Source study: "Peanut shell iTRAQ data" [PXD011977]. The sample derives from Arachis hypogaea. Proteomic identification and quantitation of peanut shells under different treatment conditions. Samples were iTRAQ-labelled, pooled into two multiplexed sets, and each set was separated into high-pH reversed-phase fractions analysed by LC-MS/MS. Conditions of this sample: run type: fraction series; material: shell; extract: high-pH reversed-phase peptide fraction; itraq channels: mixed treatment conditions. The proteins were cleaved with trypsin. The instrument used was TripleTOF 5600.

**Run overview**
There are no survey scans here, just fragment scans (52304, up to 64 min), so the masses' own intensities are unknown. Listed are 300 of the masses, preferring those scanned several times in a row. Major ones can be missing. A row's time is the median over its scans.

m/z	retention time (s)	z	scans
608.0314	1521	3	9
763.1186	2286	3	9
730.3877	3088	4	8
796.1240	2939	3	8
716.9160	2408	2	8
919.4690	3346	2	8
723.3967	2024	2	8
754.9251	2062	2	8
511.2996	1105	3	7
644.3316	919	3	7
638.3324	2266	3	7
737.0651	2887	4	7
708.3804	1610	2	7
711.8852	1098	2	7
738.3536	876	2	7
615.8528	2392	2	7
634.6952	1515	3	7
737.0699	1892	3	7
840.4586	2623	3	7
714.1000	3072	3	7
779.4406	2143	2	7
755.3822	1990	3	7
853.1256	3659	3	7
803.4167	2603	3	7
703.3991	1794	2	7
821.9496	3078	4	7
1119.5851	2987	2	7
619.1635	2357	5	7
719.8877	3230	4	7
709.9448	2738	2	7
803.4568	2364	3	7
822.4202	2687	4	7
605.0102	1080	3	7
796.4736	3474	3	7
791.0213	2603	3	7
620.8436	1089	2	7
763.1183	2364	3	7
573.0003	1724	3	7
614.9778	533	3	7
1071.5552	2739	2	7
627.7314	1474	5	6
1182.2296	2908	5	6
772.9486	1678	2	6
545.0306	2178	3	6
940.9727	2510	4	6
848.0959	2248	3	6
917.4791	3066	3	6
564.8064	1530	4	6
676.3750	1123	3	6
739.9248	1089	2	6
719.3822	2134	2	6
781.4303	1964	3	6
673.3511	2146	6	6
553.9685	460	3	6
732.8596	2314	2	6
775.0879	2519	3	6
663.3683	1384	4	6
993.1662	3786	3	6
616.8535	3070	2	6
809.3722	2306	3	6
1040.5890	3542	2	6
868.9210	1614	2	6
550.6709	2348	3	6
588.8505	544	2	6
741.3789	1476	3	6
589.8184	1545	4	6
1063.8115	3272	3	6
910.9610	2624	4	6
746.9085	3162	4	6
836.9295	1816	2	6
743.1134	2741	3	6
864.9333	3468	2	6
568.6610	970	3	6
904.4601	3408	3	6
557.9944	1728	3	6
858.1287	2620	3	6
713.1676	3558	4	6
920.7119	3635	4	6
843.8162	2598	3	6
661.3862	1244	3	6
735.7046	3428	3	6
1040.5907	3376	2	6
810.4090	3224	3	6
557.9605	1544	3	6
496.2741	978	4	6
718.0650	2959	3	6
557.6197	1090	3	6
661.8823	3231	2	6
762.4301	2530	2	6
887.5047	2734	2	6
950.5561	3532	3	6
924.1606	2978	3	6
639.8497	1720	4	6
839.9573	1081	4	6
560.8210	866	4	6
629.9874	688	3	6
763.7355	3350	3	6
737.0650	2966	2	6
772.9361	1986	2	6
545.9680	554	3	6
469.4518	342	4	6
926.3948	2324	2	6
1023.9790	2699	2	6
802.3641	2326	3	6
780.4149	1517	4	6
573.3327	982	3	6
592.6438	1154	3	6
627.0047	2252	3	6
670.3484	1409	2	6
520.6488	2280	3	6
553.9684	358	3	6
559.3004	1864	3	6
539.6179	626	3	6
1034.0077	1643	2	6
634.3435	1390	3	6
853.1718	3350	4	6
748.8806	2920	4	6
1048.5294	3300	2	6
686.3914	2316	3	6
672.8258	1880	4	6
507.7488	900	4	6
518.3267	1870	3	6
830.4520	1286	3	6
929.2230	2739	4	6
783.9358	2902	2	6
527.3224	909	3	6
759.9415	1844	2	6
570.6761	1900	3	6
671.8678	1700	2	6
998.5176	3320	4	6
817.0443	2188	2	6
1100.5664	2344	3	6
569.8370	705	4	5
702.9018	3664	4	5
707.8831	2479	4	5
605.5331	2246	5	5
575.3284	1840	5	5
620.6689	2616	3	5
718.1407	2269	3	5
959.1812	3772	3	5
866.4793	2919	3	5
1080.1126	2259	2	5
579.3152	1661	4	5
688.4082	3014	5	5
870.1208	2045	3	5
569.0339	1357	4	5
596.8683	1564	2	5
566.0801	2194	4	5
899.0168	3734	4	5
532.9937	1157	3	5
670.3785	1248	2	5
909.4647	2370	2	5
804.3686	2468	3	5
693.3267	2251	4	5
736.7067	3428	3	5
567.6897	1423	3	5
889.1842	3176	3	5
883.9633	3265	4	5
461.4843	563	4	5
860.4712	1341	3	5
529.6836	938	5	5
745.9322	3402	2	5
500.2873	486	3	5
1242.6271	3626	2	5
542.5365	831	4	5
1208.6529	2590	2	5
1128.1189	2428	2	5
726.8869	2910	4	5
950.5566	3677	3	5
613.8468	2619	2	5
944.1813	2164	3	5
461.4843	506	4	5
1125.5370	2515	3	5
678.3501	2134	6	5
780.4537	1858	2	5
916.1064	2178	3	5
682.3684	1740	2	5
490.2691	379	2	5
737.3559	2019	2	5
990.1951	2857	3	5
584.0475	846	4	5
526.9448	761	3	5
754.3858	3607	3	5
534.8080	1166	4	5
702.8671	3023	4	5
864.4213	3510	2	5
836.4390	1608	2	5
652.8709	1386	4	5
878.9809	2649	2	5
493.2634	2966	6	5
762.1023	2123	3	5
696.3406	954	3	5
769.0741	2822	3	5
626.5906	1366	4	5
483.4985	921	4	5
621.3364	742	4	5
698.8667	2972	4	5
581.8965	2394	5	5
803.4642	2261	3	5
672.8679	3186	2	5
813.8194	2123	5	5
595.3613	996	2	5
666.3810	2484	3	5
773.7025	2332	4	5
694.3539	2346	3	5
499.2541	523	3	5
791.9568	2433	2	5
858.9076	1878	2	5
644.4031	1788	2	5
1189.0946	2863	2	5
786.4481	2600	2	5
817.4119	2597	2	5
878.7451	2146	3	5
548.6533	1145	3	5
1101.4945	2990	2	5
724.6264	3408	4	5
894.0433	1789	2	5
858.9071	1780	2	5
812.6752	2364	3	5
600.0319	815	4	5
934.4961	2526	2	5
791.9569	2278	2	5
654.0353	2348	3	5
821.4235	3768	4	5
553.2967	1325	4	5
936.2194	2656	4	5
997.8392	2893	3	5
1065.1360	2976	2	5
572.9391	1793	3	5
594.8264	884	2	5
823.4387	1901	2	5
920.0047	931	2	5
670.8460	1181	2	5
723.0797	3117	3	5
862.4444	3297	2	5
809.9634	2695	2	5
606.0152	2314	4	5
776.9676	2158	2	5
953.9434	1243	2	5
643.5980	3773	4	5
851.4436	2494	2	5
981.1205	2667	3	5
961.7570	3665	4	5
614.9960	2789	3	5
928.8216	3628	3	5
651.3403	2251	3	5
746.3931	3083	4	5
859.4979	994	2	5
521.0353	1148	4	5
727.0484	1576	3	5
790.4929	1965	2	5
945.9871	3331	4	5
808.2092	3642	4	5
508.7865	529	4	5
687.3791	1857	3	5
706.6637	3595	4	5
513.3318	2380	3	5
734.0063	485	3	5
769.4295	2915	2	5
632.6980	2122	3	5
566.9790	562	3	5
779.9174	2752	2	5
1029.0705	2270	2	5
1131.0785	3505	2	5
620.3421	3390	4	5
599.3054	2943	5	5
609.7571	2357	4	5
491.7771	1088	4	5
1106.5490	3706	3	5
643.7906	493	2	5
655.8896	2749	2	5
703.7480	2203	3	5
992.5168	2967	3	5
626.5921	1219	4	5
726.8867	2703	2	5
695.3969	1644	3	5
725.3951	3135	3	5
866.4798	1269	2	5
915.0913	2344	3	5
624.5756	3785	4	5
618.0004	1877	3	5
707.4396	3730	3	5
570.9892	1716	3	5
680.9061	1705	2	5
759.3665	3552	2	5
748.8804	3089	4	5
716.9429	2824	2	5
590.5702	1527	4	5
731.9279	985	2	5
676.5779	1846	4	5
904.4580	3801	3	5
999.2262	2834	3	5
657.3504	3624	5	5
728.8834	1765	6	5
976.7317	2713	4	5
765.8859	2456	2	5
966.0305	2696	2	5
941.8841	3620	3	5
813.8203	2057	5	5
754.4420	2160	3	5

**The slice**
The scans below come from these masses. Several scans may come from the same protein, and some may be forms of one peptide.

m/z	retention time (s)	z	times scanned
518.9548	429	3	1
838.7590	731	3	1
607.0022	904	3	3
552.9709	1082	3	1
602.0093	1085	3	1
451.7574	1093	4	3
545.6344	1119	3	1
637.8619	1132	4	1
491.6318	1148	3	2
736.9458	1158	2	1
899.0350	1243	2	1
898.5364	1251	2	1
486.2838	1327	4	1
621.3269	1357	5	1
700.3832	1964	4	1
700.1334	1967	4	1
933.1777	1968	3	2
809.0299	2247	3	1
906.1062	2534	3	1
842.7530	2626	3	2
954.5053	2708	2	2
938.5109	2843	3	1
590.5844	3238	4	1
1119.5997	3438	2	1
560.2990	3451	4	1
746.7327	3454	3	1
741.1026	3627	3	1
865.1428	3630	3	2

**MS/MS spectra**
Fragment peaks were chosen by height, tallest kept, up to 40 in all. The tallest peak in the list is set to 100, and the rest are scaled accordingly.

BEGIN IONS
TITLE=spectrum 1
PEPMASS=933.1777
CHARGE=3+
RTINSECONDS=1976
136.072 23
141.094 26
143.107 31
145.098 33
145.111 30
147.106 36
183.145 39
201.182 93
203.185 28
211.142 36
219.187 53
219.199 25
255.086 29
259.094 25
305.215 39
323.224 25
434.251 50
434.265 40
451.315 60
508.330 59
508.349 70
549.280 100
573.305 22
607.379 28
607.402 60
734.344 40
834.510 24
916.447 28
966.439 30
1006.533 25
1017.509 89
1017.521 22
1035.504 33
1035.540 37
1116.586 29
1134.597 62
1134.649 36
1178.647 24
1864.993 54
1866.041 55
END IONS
Matches:
  [iTRAQ8plex]-EN[Deamidated]GQTVTVPLFQSQENIVGK[iTRAQ8plex] (90%)
Source protein: Vacuolar protein sorting-associated protein (Ahy_A09g046349, A0A445BPN8)
Assignments:
- b1, 434.251
- y1, 451.315
- y2, 508.349
- b2, 549.280
- y3, 607.402
- b4, 734.344
- b6-H2O, 916.447
- b7-H2O, 1017.521
- b7, 1035.540
- b8-H2O, 1116.586
- b8, 1134.597
- y8, 1178.647

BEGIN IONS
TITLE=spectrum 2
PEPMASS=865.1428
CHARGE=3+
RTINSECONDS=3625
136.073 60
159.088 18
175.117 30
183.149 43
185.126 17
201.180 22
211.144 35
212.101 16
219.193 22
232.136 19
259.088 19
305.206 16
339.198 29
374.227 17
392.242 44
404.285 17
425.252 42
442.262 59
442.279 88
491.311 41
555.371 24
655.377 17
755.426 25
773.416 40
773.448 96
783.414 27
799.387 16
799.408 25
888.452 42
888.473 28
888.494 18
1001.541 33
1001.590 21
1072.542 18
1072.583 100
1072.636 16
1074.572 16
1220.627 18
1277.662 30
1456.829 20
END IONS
Matches:
  [iTRAQ8plex]-SVYEP[Oxidation]LQTGLIAIDSMIPIGR (99%)
Source protein: ATP synthase subunit alpha, chloroplastic (atpA, A0A191UJ70)
Assignments:
- immonium Y, 136.073
- y1, 175.117
- internal IP-CO, 183.149
- internal IA, 185.126
- internal IP, 211.144
- y2, 232.136
- b1, 392.242
- y4-NH3, 425.252
- y4, 442.279
- b2, 491.311
- y5, 555.371
- y7-H2O, 755.426
- y7, 773.448
- b4, 783.414
- y8, 888.452
- y9, 1001.541
- y10, 1072.583
- b8-H2O, 1220.627
- b9-H2O, 1277.662
- y14, 1456.829

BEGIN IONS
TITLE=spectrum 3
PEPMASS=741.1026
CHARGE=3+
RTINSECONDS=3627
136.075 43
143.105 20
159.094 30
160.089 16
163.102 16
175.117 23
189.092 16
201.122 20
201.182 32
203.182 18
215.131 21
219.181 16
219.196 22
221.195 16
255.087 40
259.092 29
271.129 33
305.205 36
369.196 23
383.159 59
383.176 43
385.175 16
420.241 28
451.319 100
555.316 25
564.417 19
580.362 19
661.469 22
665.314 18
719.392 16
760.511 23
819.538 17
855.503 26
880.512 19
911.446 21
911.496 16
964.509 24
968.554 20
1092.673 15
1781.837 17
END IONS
Matches: no confident match

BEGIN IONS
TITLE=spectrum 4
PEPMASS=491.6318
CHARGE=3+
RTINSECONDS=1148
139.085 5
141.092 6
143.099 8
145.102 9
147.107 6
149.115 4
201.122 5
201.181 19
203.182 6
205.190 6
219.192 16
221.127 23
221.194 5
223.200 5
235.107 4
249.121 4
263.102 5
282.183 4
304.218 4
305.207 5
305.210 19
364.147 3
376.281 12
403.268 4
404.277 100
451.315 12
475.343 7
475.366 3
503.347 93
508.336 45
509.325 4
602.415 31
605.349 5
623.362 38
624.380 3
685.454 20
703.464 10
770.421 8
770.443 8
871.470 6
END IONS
Matches:
  [iTRAQ8plex]-VVVTFDGK[iTRAQ8plex] (99%)
Source protein: Cyanate hydratase (CYN, A0A445C853)
Assignments:
- internal VT, 201.122
- internal TF-CO, 221.127
- internal FD-CO, 235.107
- internal TF, 249.121
- internal FD, 263.102
- intact tag, 305.210
- internal TFD, 364.147
- a1, 376.281
- b1, 404.277
- y1, 451.315
- b2, 503.347
- y2, 508.336
- b3, 602.415
- y3-H2O, 605.349
- y3, 623.362
- b4-H2O, 685.454
- b4, 703.464
- y4, 770.421
- y5, 871.470

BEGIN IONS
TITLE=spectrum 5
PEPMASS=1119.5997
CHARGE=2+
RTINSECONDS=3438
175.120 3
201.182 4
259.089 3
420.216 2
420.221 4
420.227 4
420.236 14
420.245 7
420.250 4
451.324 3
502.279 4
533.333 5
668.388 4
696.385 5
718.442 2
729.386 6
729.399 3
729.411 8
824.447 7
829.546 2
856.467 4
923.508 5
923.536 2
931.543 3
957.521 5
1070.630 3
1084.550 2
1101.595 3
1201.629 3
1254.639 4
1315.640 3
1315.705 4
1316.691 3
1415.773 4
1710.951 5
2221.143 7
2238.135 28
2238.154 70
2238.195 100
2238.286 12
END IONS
Matches:
  [iTRAQ8plex]-DLYQVNMILDNLPVMR (99%)
Source protein: Transmembrane 9 superfamily member (Ahy_A03g015095, A0A445DZP6)
Assignments:
- y1, 175.120
- b1, 420.236
- y4, 502.279
- b2, 533.333
- a3, 668.388
- b3, 696.385
- y6, 729.411
- b4, 824.447
- b5, 923.508
- y8, 957.521
- y10, 1201.629
- y11, 1315.705
- precursor, 2238.195

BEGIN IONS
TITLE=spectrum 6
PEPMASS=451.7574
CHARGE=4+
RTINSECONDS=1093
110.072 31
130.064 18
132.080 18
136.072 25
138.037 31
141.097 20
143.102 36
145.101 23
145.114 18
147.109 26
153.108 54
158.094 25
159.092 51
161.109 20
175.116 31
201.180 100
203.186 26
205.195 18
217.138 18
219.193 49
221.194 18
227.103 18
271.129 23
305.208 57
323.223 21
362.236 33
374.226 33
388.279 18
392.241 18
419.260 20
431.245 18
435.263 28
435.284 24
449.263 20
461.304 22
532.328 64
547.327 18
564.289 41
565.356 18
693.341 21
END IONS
Matches:
  [iTRAQ8plex]-GSDEFK[iTRAQ8plex]PFIR (99%)
Source protein: Transposase MuDR plant domain-containing protein (Ahy_A03g016518, A0A445E3I9)
Assignments:
- y1-NH3, 158.094
- y1, 175.116
- intact tag, 305.208
- b1, 362.236
- b2-H2O, 431.245
- y3, 435.263
- b2, 449.263
- y4, 532.328
- b3, 564.289
- b4, 693.341

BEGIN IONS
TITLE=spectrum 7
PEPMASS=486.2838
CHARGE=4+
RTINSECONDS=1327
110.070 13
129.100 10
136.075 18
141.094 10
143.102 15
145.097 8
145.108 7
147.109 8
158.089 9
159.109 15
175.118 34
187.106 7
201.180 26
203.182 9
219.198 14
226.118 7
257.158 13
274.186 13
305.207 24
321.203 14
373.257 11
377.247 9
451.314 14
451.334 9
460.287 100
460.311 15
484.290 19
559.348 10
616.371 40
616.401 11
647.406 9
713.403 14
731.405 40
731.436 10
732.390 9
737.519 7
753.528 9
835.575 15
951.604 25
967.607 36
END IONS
Matches:
  [iTRAQ8plex]-K[iTRAQ8plex]VDM[Oxidation]LDGVSVVR (99%)
Source protein: a variant or close relative of Large ribosomal subunit protein uL6 alpha-beta domain-containing protein (Ahy_A07g032993, A0A444YAE6)
Assignments:
- y1, 175.118
- internal VS, 187.106
- y2-NH3, 257.158
- y2, 274.186
- y3, 373.257
- y4, 460.287
- y5, 559.348
- y6, 616.371
- y7-H2O, 713.403
- y7, 731.405
- b1, 737.519
- b3, 951.604

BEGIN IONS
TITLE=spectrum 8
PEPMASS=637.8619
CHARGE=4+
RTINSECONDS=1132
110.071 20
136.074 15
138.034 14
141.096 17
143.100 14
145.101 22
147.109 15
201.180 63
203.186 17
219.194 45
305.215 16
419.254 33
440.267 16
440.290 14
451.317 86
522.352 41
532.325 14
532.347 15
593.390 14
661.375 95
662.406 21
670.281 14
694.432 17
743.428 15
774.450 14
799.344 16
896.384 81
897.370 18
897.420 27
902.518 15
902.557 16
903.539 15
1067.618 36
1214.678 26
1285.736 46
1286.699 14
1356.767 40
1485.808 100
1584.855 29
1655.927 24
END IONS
Matches:
  [iTRAQ8plex]-K[iTRAQ8plex]SQDFAAEVAAQTAAK[iTRAQ8plex] (99%)
Source protein: Elongation factor Ts, mitochondrial (EFTS, A0A444YZQ9)
Assignments:
- y1, 451.317
- y2, 522.352
- y8(2+), 532.325
- y3, 593.390
- y4, 694.432
- b4, 1067.618
- b5, 1214.678
- b6, 1285.736
- b7, 1356.767
- b8, 1485.808
- b9, 1584.855
- b10, 1655.927

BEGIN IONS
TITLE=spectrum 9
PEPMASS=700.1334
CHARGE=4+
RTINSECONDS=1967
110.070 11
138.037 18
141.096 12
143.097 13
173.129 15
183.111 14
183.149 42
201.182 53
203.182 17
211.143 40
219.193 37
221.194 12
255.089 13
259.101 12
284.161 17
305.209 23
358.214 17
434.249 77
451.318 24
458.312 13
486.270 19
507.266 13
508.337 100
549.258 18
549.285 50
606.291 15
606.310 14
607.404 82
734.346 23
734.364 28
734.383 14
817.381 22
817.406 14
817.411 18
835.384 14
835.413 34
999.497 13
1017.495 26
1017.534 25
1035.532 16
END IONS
Same neutral mass as scan 1, in a different charge state and at about the same time. Shared peaks include scan 1's b1, b2, b7, y1, y2 and y3.
Matches:
  [iTRAQ8plex]-EN[Deamidated]GQTVTVPLFQSQENIVGK[iTRAQ8plex] (90%)
Source protein: Vacuolar protein sorting-associated protein (Ahy_A09g046349, A0A445BPN8)
Assignments:
- internal PL-CO, 183.149
- internal PL, 211.143
- internal PLF, 358.214
- b1, 434.249
- y1, 451.318
- internal PLFQ, 486.270
- y2, 508.337
- b2, 549.285
- b3, 606.310
- y3, 607.404
- b4, 734.364
- b5-H2O, 817.406
- b5, 835.413
- b7-H2O, 1017.534
- b7, 1035.532

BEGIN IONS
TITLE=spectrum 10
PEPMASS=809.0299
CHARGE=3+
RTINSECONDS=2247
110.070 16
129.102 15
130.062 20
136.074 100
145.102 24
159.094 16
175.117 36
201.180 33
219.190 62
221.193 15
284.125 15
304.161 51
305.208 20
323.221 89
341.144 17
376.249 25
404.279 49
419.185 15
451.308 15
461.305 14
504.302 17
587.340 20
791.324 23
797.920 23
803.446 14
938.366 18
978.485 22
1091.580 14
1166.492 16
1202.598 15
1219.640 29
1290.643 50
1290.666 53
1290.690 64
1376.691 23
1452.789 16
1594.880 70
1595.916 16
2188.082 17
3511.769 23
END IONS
Matches:
  [iTRAQ8plex]-ASSLYSSYNEIDEQDN[Deamidated]ER (60%)
Source protein: NADP-dependent malic enzyme (DS421_19g643950, A0A6B9V7T5), if the peptide is right
Assignments:
- immonium Y, 136.074
- y1, 175.117
- y2, 304.161
- b1, 376.249
- y3, 419.185
- y6, 791.324

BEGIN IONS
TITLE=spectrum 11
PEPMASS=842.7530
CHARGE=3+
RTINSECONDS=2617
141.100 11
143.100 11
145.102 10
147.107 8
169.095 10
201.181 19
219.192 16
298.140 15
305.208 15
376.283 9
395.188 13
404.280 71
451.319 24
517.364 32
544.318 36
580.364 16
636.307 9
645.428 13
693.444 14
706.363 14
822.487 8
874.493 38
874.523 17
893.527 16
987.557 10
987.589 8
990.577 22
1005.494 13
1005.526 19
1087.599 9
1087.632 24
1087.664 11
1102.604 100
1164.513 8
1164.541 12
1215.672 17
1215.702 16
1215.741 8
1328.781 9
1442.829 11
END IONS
Matches:
  [iTRAQ8plex]-SAENLGELLMGDQIDNSPYR (55%)
  [iTRAQ8plex]-SAENIGELLMGDQIDNSPYR (5%)
Source protein: Transmembrane 9 superfamily member (Ahy_A03g015095, A0A445DZP6), if the peptide is right
Assignments under the best match:
- y5, 636.307
- b4, 706.363
- b7, 1005.526
- y10, 1164.541

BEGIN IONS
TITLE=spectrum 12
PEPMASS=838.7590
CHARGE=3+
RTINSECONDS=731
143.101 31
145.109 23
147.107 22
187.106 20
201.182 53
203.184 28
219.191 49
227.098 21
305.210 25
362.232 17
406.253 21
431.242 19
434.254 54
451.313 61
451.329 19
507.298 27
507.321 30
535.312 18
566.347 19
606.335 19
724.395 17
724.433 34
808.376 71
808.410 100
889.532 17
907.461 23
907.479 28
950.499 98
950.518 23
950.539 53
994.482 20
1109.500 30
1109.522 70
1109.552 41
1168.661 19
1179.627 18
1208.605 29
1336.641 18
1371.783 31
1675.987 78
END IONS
Matches:
  [iTRAQ8plex]-ETASDVSDVQVEPESADK[iTRAQ8plex] (99%)
Source protein: Elongation factor Ts, mitochondrial (EFTS, A0A444YZQ9)
Assignments:
- intact tag, 305.210
- a1, 406.253
- b1, 434.254
- y1, 451.313
- a2, 507.298
- b2, 535.312
- y2, 566.347
- b3, 606.335
- b5, 808.410
- b6, 907.461
- y6, 950.518
- b7, 994.482
- b8, 1109.522
- b9, 1208.605
- b10, 1336.641

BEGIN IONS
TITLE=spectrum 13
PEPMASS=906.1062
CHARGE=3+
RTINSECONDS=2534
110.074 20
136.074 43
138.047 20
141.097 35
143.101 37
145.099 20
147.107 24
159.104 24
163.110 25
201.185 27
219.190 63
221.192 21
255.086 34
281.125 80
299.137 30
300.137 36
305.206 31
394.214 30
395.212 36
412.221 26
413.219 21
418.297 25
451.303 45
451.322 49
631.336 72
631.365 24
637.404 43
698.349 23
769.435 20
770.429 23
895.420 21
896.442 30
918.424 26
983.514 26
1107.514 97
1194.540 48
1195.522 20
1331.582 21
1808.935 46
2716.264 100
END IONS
Matches:
  [iTRAQ8plex]-YMAVVDTLSTHSPDEEYLGER (90%)
Source protein: Lipoxygenase (Ahy_A09g045390, A0A445BMA0)
Assignments:
- immonium H, 110.074
- immonium Y, 136.074
- b4, 769.435
- y7, 895.420
- b6, 983.514
- y9, 1107.514
- y10, 1194.540
- y11, 1331.582

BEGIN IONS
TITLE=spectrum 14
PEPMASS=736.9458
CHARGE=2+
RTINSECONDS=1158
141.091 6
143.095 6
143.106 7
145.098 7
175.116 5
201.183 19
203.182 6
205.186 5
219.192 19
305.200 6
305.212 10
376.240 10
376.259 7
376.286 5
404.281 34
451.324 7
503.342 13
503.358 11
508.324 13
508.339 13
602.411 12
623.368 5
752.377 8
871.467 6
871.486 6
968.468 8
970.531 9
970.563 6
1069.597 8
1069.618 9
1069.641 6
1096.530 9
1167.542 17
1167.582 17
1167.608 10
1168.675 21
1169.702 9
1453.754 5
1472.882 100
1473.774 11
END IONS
The same neutral mass as scan 4, in a different charge state and at about the same time. The peaks in common include scan 4's b1, b2, b3, y1, y2, y3 and y5.
Matches:
  [iTRAQ8plex]-VVVTFDGK[iTRAQ8plex] (99%)
Source protein: Cyanate hydratase (CYN, A0A445C853)
Assignments:
- intact tag, 305.212
- a1, 376.286
- b1, 404.281
- y1, 451.324
- b2, 503.342
- y2, 508.339
- b3, 602.411
- y3, 623.368
- y5, 871.486
- y6, 970.563
- y7, 1069.618

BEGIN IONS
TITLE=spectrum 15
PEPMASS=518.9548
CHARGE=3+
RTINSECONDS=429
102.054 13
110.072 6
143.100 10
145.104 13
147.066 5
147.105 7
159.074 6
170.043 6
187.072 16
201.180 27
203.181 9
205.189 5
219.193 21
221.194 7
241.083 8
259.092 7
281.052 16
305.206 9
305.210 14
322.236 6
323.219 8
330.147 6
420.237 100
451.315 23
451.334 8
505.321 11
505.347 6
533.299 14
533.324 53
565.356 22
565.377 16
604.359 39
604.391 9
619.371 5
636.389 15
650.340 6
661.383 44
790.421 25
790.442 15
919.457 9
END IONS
Matches:
  [iTRAQ8plex]-DLAGEEANK[iTRAQ8plex] (99%)
Source protein: Lysine--tRNA ligase (Ahy_A01g001534, A0A445ENV4)
Assignments:
- immonium E, 102.054
- internal GE-CO, 159.074
- internal GE, 187.072
- internal EE-H2O, 241.083
- internal EE, 259.092
- intact tag, 305.210
- b1, 420.237
- y1, 451.315
- a2, 505.321
- b2, 533.324
- y2, 565.356
- b3, 604.359
- y3-NH3, 619.371
- y3, 636.389
- b4, 661.383
- b5, 790.421
- b6, 919.457

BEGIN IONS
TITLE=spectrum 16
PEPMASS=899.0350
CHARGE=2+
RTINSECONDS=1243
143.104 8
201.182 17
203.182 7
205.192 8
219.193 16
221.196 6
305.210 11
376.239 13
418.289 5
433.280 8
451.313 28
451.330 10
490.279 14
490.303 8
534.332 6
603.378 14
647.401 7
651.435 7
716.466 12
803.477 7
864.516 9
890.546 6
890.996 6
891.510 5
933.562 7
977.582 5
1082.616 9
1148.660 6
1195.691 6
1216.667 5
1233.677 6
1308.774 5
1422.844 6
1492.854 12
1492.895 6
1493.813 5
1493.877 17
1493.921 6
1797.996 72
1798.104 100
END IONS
Matches:
  [iTRAQ8plex]-QTIATIGENIK[iTRAQ8plex] as its M+1 isotope (50%)
  [iTRAQ8plex]-Q[Deamidated]TIATIGENIK[iTRAQ8plex] (10%)
Source protein: Elongation factor Ts, mitochondrial (EFTS, A0A444YZQ9), if the peptide is right
Assignments under the best match:
- intact tag, 305.210
- b1, 433.280
- y1, 451.313
- b3, 647.401
- y5, 864.516
- y6, 977.582

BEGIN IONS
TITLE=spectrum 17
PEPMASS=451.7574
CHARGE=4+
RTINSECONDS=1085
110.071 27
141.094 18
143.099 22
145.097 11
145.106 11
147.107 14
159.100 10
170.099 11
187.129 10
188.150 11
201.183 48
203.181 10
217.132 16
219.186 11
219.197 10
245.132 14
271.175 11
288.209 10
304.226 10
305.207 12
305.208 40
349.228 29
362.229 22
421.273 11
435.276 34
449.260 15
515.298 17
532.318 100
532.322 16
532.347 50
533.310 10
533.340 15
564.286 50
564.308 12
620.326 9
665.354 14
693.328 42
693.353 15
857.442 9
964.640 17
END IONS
Same precursor as scan 6 and at about the same time. Recurring here: scan 6's b1, b2, b3, b4 and y4.
Matches:
  [iTRAQ8plex]-GSDEFK[iTRAQ8plex]PFIR (99%)
Source protein: Transposase MuDR plant domain-containing protein (Ahy_A03g016518, A0A445E3I9)
Assignments:
- y2-NH3, 271.175
- intact tag, 305.208
- b1, 362.229
- b2, 449.260
- y4, 532.322
- b3, 564.286
- b4, 693.328

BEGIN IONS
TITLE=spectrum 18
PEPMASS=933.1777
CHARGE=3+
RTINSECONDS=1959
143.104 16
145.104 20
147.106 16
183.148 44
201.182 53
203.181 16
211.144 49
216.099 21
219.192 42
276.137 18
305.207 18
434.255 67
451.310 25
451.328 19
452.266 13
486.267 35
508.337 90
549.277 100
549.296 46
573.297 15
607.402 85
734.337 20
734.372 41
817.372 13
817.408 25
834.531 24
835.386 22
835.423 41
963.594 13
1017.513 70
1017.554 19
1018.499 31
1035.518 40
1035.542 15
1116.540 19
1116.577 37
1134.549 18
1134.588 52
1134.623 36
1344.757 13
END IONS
Same precursor as scan 1 and at about the same time. The peaks in common include that scan's b1, b2, b7, b8, y1, y2 and y3.
Matches:
  [iTRAQ8plex]-EN[Deamidated]GQTVTVPLFQSQENIVGK[iTRAQ8plex] (98%)
Source protein: Vacuolar protein sorting-associated protein (Ahy_A09g046349, A0A445BPN8)
Assignments:
- internal PL-CO, 183.148
- internal PL, 211.144
- internal QS, 216.099
- b1, 434.255
- y1, 451.310
- internal PLFQ, 486.267
- y2, 508.337
- b2, 549.277
- internal PLFQS, 573.297
- y3, 607.402
- b4, 734.372
- b5-H2O, 817.408
- y5, 834.531
- b5, 835.423
- y6, 963.594
- b7-H2O, 1017.513
- b7-NH3, 1018.499
- b7, 1035.518
- b8-H2O, 1116.577
- b8, 1134.588
- b10, 1344.757

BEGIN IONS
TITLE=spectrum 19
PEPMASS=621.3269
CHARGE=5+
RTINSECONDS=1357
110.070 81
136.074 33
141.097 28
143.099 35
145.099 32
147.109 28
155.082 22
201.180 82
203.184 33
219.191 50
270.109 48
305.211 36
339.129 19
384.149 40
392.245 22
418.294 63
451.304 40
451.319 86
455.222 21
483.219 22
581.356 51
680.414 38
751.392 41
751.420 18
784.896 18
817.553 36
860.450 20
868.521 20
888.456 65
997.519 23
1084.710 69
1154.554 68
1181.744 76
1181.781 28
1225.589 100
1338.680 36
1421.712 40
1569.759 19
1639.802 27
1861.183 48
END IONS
Matches:
  [iTRAQ8plex]-SVEMHHEALTEALPGDNVGFNVK[iTRAQ8plex] (90%)
Source protein: Elongation factor 1-alpha (Ahy_A09g041498, A0A445BD10)
Assignments:
- immonium H, 110.070
- internal PGD, 270.109
- intact tag, 305.211
- internal PGDN, 384.149
- b1, 392.245
- y1, 451.319
- internal PGDNV, 483.219
- b4, 751.392
- b11(2+), 784.896
- y5, 868.521
- b5, 888.456
- b7, 1154.554
- b8, 1225.589
- b9, 1338.680
- b10-H2O, 1421.712
- b12, 1639.802

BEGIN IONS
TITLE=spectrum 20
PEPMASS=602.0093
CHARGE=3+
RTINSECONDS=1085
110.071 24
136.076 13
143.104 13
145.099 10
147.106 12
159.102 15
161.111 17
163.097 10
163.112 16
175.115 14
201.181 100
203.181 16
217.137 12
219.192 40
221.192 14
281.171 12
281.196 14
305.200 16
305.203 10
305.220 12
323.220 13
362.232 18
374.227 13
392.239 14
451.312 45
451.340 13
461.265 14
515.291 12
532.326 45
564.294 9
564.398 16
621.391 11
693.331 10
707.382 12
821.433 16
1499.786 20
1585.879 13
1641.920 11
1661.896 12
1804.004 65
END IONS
The same neutral mass as scan 6, in a different charge state and at about the same time. The peaks in common include scan 6's b1, b3, b4 and y4.
Matches:
  [iTRAQ8plex]-GSDEFK[iTRAQ8plex]PFIR (90%)
Source protein: Transposase MuDR plant domain-containing protein (Ahy_A03g016518, A0A445E3I9)
Assignments:
- b1, 362.232
- y4-NH3, 515.291
- y4, 532.326
- b3, 564.294
- b4, 693.331
- b8-NH3, 1499.786

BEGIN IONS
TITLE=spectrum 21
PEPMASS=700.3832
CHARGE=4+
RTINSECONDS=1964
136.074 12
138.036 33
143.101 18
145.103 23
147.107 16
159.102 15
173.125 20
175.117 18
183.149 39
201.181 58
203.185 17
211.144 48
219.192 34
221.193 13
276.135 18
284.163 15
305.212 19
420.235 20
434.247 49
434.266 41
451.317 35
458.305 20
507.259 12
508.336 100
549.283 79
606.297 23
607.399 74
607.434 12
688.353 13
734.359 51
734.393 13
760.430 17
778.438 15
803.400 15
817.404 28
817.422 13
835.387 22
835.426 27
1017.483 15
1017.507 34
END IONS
Matches:
  [iTRAQ8plex]-EN[Deamidated]GQTVTVPLFQSQENIVGK[iTRAQ8plex] as its M+1 isotope (80%)
  [iTRAQ8plex]-EN[Deamidated]GQTVTVPLFQSQEN[Deamidated]IVGK[iTRAQ8plex] (5%)
Source protein: Vacuolar protein sorting-associated protein (Ahy_A09g046349, A0A445BPN8)
Assignments under the best match:
- internal PL-CO, 183.149
- internal PL, 211.144
- internal FQ, 276.135
- intact tag, 305.212
- b1, 434.247
- y1, 451.317
- y2, 508.336
- b2, 549.283
- b3, 606.297
- y3, 607.399
- b4, 734.359
- b5-H2O, 817.404
- b5, 835.426
- b7-H2O, 1017.507

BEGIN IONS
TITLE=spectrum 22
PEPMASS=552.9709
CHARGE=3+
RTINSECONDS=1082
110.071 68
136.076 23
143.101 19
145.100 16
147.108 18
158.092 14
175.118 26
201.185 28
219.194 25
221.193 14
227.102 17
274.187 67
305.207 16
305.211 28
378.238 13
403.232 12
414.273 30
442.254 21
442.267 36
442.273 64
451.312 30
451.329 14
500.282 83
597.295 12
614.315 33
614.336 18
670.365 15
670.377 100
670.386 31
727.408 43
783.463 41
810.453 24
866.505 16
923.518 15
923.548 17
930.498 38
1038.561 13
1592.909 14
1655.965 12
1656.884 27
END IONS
Matches:
  [iTRAQ8plex]-HLDLM[Oxidation]LNPEVR (99%)
Source protein: Lysine--tRNA ligase (Ahy_A01g001534, A0A445ENV4)
Assignments:
- immonium H, 110.071
- y1-NH3, 158.092
- y1, 175.118
- internal PE, 227.102
- y2, 274.187
- intact tag, 305.211
- y3, 403.232
- a1, 414.273
- b1, 442.273
- y4, 500.282
- y5-NH3, 597.295
- y5, 614.336
- b3, 670.386
- y6, 727.408
- b4, 783.463
- b5-CH4SO, 866.505
- b5, 930.498
- y9-CH4SO, 1038.561

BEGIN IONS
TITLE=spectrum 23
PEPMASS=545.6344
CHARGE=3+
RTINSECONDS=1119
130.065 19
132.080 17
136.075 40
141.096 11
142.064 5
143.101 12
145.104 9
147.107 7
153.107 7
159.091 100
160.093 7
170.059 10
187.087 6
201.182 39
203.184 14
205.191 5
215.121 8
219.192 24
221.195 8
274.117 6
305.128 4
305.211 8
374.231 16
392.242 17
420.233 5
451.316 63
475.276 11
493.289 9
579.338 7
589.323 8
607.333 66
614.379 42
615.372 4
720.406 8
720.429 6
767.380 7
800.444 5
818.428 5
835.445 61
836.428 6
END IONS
Matches:
  [iTRAQ8plex]-STNLDWYK[iTRAQ8plex] (99%)
Source protein: Elongation factor 1-alpha (Ahy_A09g041498, A0A445BD10)
Assignments:
- immonium Y, 136.075
- immonium W, 159.091
- immonium W M+1, 160.093
- intact tag, 305.211
- b1, 392.242
- y1, 451.316
- b2-H2O, 475.276
- b2, 493.289
- a3, 579.338
- b3-H2O, 589.323
- b3, 607.333
- y2, 614.379
- b5, 835.445

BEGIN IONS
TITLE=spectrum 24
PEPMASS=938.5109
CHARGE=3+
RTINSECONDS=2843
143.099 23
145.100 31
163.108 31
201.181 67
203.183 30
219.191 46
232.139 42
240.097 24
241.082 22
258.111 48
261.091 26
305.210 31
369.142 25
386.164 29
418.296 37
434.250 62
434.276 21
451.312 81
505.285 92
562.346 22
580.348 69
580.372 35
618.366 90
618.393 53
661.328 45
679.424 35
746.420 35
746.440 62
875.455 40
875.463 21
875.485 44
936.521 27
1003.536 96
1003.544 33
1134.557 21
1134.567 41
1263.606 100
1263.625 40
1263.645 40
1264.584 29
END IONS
Matches:
  [iTRAQ8plex]-EAIQEQMEIFLLQEQVEK[iTRAQ8plex] (99%)
Source protein: ATP synthase subunit alpha, chloroplastic (atpA, A0A191UJ70)
Assignments:
- internal ME, 261.091
- intact tag, 305.210
- internal QEQ, 386.164
- b1, 434.250
- y1, 451.312
- b2, 505.285
- y2-H2O, 562.346
- y2, 580.372
- b3, 618.366
- y3, 679.424
- b4, 746.440
- b5, 875.485
- y5, 936.521
- b6, 1003.536
- b7, 1134.567
- b8, 1263.625

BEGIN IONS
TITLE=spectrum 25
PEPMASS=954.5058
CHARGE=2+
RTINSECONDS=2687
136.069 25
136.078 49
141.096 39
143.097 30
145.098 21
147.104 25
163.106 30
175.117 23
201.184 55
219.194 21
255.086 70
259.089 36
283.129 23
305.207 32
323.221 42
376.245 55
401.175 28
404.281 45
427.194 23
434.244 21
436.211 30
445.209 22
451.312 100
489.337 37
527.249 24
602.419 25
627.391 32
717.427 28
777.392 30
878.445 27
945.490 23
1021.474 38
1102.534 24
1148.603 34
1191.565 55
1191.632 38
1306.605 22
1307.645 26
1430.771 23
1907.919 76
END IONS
Matches:
  [iTRAQ8plex]-ALIN[Deamidated]GLEDILN[Deamidated]SSSR (99%)
Source protein: Factor of DNA methylation (Ahy_B09g094640, A0A444XBT6)
Assignments:
- y1, 175.117
- b1, 376.245
- y4, 436.211
- b2, 489.337
- b3, 602.419
- b4, 717.427
- y7, 777.392
- precursor-H2O(2+), 945.490
- y9, 1021.474
- y11, 1191.565
- y12, 1306.605

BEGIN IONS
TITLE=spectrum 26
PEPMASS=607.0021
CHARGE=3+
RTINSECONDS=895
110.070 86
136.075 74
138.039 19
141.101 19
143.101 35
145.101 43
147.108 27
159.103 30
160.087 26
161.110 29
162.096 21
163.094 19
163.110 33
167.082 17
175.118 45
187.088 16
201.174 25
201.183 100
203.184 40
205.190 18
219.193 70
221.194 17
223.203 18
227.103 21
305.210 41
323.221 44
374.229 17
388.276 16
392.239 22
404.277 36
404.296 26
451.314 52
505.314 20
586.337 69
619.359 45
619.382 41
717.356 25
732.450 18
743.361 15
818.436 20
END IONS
Matches:
  [iTRAQ8plex]-SLNIPSTSEPGGVTR (90%)
Source protein: Anthranilate phosphoribosyltransferase (Ahy_B03g062816, A0A444ZVD6)
Assignments:
- y1, 175.118
- intact tag, 305.210
- b1, 392.239
- y6, 586.337
- b3, 619.382
- b4, 732.450

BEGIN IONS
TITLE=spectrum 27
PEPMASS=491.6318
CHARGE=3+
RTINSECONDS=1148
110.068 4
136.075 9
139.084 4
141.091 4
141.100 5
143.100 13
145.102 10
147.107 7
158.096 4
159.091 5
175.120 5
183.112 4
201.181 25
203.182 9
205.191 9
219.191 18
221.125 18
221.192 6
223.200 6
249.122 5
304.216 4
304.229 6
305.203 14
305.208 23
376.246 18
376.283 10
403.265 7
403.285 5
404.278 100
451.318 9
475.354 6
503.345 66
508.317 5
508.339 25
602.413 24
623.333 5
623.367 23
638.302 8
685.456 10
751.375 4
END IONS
The same precursor as scan 4 and at about the same time. Recurring here: scan 4's b1, b2, b3, y1, y2 and y3.
Matches:
  [iTRAQ8plex]-VVVTFDGK[iTRAQ8plex] (99%)
Source protein: Cyanate hydratase (CYN, A0A445C853)
Assignments:
- internal TF-CO, 221.125
- internal TF, 249.122
- a1, 376.283
- b1, 404.278
- y1, 451.318
- a2, 475.354
- b2, 503.345
- y2, 508.339
- b3, 602.413
- y3, 623.367
- b4-H2O, 685.456

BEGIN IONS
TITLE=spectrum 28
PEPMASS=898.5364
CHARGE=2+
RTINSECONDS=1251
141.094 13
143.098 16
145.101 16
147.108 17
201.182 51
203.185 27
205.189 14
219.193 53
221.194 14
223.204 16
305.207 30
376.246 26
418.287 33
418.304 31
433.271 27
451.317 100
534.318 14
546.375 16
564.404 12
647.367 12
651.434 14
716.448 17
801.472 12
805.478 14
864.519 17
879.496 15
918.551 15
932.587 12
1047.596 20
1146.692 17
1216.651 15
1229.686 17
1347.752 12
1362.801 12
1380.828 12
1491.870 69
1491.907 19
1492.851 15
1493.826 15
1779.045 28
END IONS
Matches:
  [iTRAQ8plex]-QTIATIGENIK[iTRAQ8plex] (99%)
Source protein: Elongation factor Ts, mitochondrial (EFTS, A0A444YZQ9)
Assignments:
- b1, 433.271
- y1, 451.317
- b2, 534.318
- y2, 564.404
- b5-H2O, 801.472
- y5, 864.519
- b6, 932.587

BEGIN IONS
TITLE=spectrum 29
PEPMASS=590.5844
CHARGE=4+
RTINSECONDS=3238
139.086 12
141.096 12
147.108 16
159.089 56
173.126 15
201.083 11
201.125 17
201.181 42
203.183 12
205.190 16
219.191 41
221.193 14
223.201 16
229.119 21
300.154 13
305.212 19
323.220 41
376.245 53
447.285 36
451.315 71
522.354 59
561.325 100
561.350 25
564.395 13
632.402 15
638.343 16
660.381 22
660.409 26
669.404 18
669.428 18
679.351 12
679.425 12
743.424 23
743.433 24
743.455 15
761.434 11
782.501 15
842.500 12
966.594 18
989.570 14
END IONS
Matches:
  [iTRAQ8plex]-AANVTVEAFWPSLFAK[iTRAQ8plex] (99%)
Source protein: 60S acidic ribosomal protein (Ahy_A10g048965, A0A445B6A4)
Assignments:
- immonium W, 159.089
- internal VT-CO, 173.126
- internal VT, 201.125
- internal VE, 229.119
- internal VEA, 300.154
- intact tag, 305.212
- b1, 376.245
- b2, 447.285
- y1, 451.315
- y2, 522.354
- b3, 561.325
- a4, 632.402
- b4, 660.409
- y3, 669.428
- b5-H2O, 743.433
- b5, 761.434
- y4, 782.501
- b6-H2O, 842.500
- y6, 966.594
- b7, 989.570

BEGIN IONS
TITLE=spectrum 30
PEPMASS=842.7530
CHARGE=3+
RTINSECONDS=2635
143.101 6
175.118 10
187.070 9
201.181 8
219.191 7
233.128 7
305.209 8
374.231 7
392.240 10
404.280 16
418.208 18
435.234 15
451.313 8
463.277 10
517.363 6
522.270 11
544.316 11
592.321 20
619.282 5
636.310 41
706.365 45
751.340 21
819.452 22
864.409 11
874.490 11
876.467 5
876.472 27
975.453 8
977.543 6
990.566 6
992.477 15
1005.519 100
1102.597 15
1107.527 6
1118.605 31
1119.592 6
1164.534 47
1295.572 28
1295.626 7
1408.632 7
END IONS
Matches:
  [iTRAQ8plex]-SAENLGELLMGDQIDNSPYR (90%)
  [iTRAQ8plex]-SAENIGELLMGDQIDNSPYR (10%)
Source protein: Transmembrane 9 superfamily member (Ahy_A03g015095, A0A445DZP6)
Assignments under the best match:
- y1, 175.118
- internal GE, 187.070
- b1, 392.240
- y3-NH3, 418.208
- y3, 435.234
- b2, 463.277
- y4, 522.270
- b3, 592.321
- y5-NH3, 619.282
- y5, 636.310
- b4, 706.365
- y6, 751.340
- b5, 819.452
- y7, 864.409
- b6, 876.472
- y8-NH3, 975.453
- y8, 992.477
- b7, 1005.519
- y9, 1107.527
- b8, 1118.605
- y10, 1164.534
- y11, 1295.572
- y12, 1408.632

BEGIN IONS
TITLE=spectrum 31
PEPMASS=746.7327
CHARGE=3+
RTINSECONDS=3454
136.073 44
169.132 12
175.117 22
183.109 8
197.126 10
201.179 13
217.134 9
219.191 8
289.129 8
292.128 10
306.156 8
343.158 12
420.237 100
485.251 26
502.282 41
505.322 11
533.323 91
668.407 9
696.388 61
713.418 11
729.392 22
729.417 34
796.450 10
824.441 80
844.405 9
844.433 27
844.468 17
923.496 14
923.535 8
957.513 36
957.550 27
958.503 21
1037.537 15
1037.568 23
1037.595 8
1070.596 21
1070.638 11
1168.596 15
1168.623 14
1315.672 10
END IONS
The same neutral mass as scan 5, in a different charge state and at about the same time. Recurring here: scan 5's b2, b3, b4, b5, y1, y4, y6 and y8.
Matches:
  [iTRAQ8plex]-DLYQVNMILDNLPVMR (99%)
Source protein: Transmembrane 9 superfamily member (Ahy_A03g015095, A0A445DZP6)
Assignments:
- immonium Y, 136.073
- internal PV-CO, 169.132
- y1, 175.117
- internal PV, 197.126
- y2-NH3, 289.129
- internal YQ, 292.128
- y2, 306.156
- internal LDN, 343.158
- b1, 420.237
- y4-NH3, 485.251
- y4, 502.282
- a2, 505.322
- b2, 533.323
- b3, 696.388
- y6, 729.417
- a4, 796.450
- b4, 824.441
- y7, 844.433
- b5, 923.496
- y8, 957.513
- b6, 1037.568
- y9, 1070.596
- b7, 1168.596
- y11, 1315.672

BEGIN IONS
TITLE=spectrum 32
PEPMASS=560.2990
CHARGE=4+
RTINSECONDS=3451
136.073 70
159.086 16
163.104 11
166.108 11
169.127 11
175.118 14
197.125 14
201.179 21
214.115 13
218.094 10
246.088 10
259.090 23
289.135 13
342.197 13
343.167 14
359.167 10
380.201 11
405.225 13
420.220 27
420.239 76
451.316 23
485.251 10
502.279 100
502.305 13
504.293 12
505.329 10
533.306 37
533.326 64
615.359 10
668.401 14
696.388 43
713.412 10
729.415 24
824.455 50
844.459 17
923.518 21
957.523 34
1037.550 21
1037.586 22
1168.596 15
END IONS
Same neutral mass as scan 31, in a different charge state and at about the same time. The peaks in common include that scan's b3, b4, b6, b7, y1, y4, y6 and y8.
Matches:
  [iTRAQ8plex]-DLYQVNMILDNLPVMR (99%)
Source protein: Transmembrane 9 superfamily member (Ahy_A03g015095, A0A445DZP6)
Assignments:
- immonium Y, 136.073
- y1, 175.118
- internal NM-CO, 218.094
- internal NM, 246.088
- y2-NH3, 289.135
- y3, 405.225
- b1, 420.239
- y4-NH3, 485.251
- y4, 502.279
- a2, 505.329
- b2, 533.326
- y5, 615.359
- a3, 668.401
- b3, 696.388
- y6, 729.415
- b4, 824.455
- b5, 923.518
- y8, 957.523
- b6, 1037.550
- b7, 1168.596

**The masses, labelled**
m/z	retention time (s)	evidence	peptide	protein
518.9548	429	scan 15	[iTRAQ8plex]-DLAGEEANK[iTRAQ8plex]	Lysine--tRNA ligase (A0A445ENV4)
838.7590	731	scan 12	[iTRAQ8plex]-ETASDVSDVQVEPESADK[iTRAQ8plex]	EFTS
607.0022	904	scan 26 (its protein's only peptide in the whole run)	[iTRAQ8plex]-SLNIPSTSEPGGVTR	Anthranilate phosphoribosyltransferase (A0A444ZVD6) (rests on one peptide)
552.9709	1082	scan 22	[iTRAQ8plex]-HLDLM[Oxidation]LNPEVR	Lysine--tRNA ligase (A0A445ENV4)
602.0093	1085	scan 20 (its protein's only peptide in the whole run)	[iTRAQ8plex]-GSDEFK[iTRAQ8plex]PFIR	Transposase MuDR plant domain-containing protein (A0A445E3I9) (rests on one peptide)
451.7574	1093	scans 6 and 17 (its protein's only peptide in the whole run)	[iTRAQ8plex]-GSDEFK[iTRAQ8plex]PFIR	Transposase MuDR plant domain-containing protein (A0A445E3I9) (rests on one peptide)
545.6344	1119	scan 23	[iTRAQ8plex]-STNLDWYK[iTRAQ8plex]	Elongation factor 1-alpha (A0A445BD10)
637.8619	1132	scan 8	[iTRAQ8plex]-K[iTRAQ8plex]SQDFAAEVAAQTAAK[iTRAQ8plex]	EFTS
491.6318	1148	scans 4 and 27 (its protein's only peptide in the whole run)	[iTRAQ8plex]-VVVTFDGK[iTRAQ8plex]	CYN (rests on one peptide)
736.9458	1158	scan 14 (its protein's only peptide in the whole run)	[iTRAQ8plex]-VVVTFDGK[iTRAQ8plex]	CYN (rests on one peptide)
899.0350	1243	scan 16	[iTRAQ8plex]-QTIATIGENIK[iTRAQ8plex] as its M+1 isotope (uncertain)	EFTS, if the peptide is right
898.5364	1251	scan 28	[iTRAQ8plex]-QTIATIGENIK[iTRAQ8plex]	EFTS
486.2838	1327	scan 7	[iTRAQ8plex]-K[iTRAQ8plex]VDM[Oxidation]LDGVSVVR	a variant or close relative of Large ribosomal subunit protein uL6 alpha-beta domain-containing protein (A0A444YAE6)
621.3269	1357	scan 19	[iTRAQ8plex]-SVEMHHEALTEALPGDNVGFNVK[iTRAQ8plex]	Elongation factor 1-alpha (A0A445BD10)
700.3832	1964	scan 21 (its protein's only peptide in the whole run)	[iTRAQ8plex]-EN[Deamidated]GQTVTVPLFQSQENIVGK[iTRAQ8plex] as its M+1 isotope (modification uncertain)	Vacuolar protein sorting-associated protein (A0A445BPN8) (rests on one peptide)
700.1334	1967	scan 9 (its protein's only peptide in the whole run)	[iTRAQ8plex]-EN[Deamidated]GQTVTVPLFQSQENIVGK[iTRAQ8plex]	Vacuolar protein sorting-associated protein (A0A445BPN8) (rests on one peptide)
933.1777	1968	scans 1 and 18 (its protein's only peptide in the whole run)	[iTRAQ8plex]-EN[Deamidated]GQTVTVPLFQSQENIVGK[iTRAQ8plex]	Vacuolar protein sorting-associated protein (A0A445BPN8) (rests on one peptide)
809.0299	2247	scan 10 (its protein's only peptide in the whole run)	[iTRAQ8plex]-ASSLYSSYNEIDEQDN[Deamidated]ER (uncertain)	NADP-dependent malic enzyme (A0A6B9V7T5), if the peptide is right (rests on one peptide)
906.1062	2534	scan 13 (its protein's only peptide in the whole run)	[iTRAQ8plex]-YMAVVDTLSTHSPDEEYLGER	Lipoxygenase (A0A445BMA0) (rests on one peptide)
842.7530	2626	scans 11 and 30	[iTRAQ8plex]-SAENLGELLMGDQIDNSPYR	Transmembrane 9 superfamily member (A0A445DZP6)
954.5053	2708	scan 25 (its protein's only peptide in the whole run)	[iTRAQ8plex]-ALIN[Deamidated]GLEDILN[Deamidated]SSSR	Factor of DNA methylation (A0A444XBT6) (rests on one peptide)
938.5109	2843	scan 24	[iTRAQ8plex]-EAIQEQMEIFLLQEQVEK[iTRAQ8plex]	atpA
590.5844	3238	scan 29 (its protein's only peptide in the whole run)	[iTRAQ8plex]-AANVTVEAFWPSLFAK[iTRAQ8plex]	60S acidic ribosomal protein (A0A445B6A4) (rests on one peptide)
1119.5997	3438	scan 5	[iTRAQ8plex]-DLYQVNMILDNLPVMR	Transmembrane 9 superfamily member (A0A445DZP6)
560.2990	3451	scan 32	[iTRAQ8plex]-DLYQVNMILDNLPVMR	Transmembrane 9 superfamily member (A0A445DZP6)
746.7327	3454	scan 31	[iTRAQ8plex]-DLYQVNMILDNLPVMR	Transmembrane 9 superfamily member (A0A445DZP6)
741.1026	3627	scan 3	no label	-
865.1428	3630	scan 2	[iTRAQ8plex]-SVYEP[Oxidation]LQTGLIAIDSMIPIGR	atpA

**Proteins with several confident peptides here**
- Scans 2 and 24: 2 peptides of ATP synthase subunit alpha, chloroplastic (atpA, A0A191UJ70). These scans cover residues 142-162 and 492-509 of its 510 residues.
- Scans 5, 30, 31 and 32: 2 peptides of Transmembrane 9 superfamily member (Ahy_A03g015095, A0A445DZP6). These scans cover residues 143-162 and 193-208 of its 725 residues. Scan 11 may belong here too.
- Scans 8, 12 and 28: 3 peptides of Elongation factor Ts, mitochondrial (EFTS, A0A444YZQ9). These scans cover residues 459-476, 927-937 and 953-968 of its 1201 residues. Scan 16 may belong here too.
- Scans 15 and 22: 2 peptides of Lysine--tRNA ligase (Ahy_A01g001534, A0A445ENV4). These scans cover residues 287-297 and 468-476 of its 632 residues.
- Scans 19 and 23: 2 peptides of Elongation factor 1-alpha (Ahy_A09g041498, A0A445BD10). These scans cover residues 214-221 and 288-310 of its 456 residues.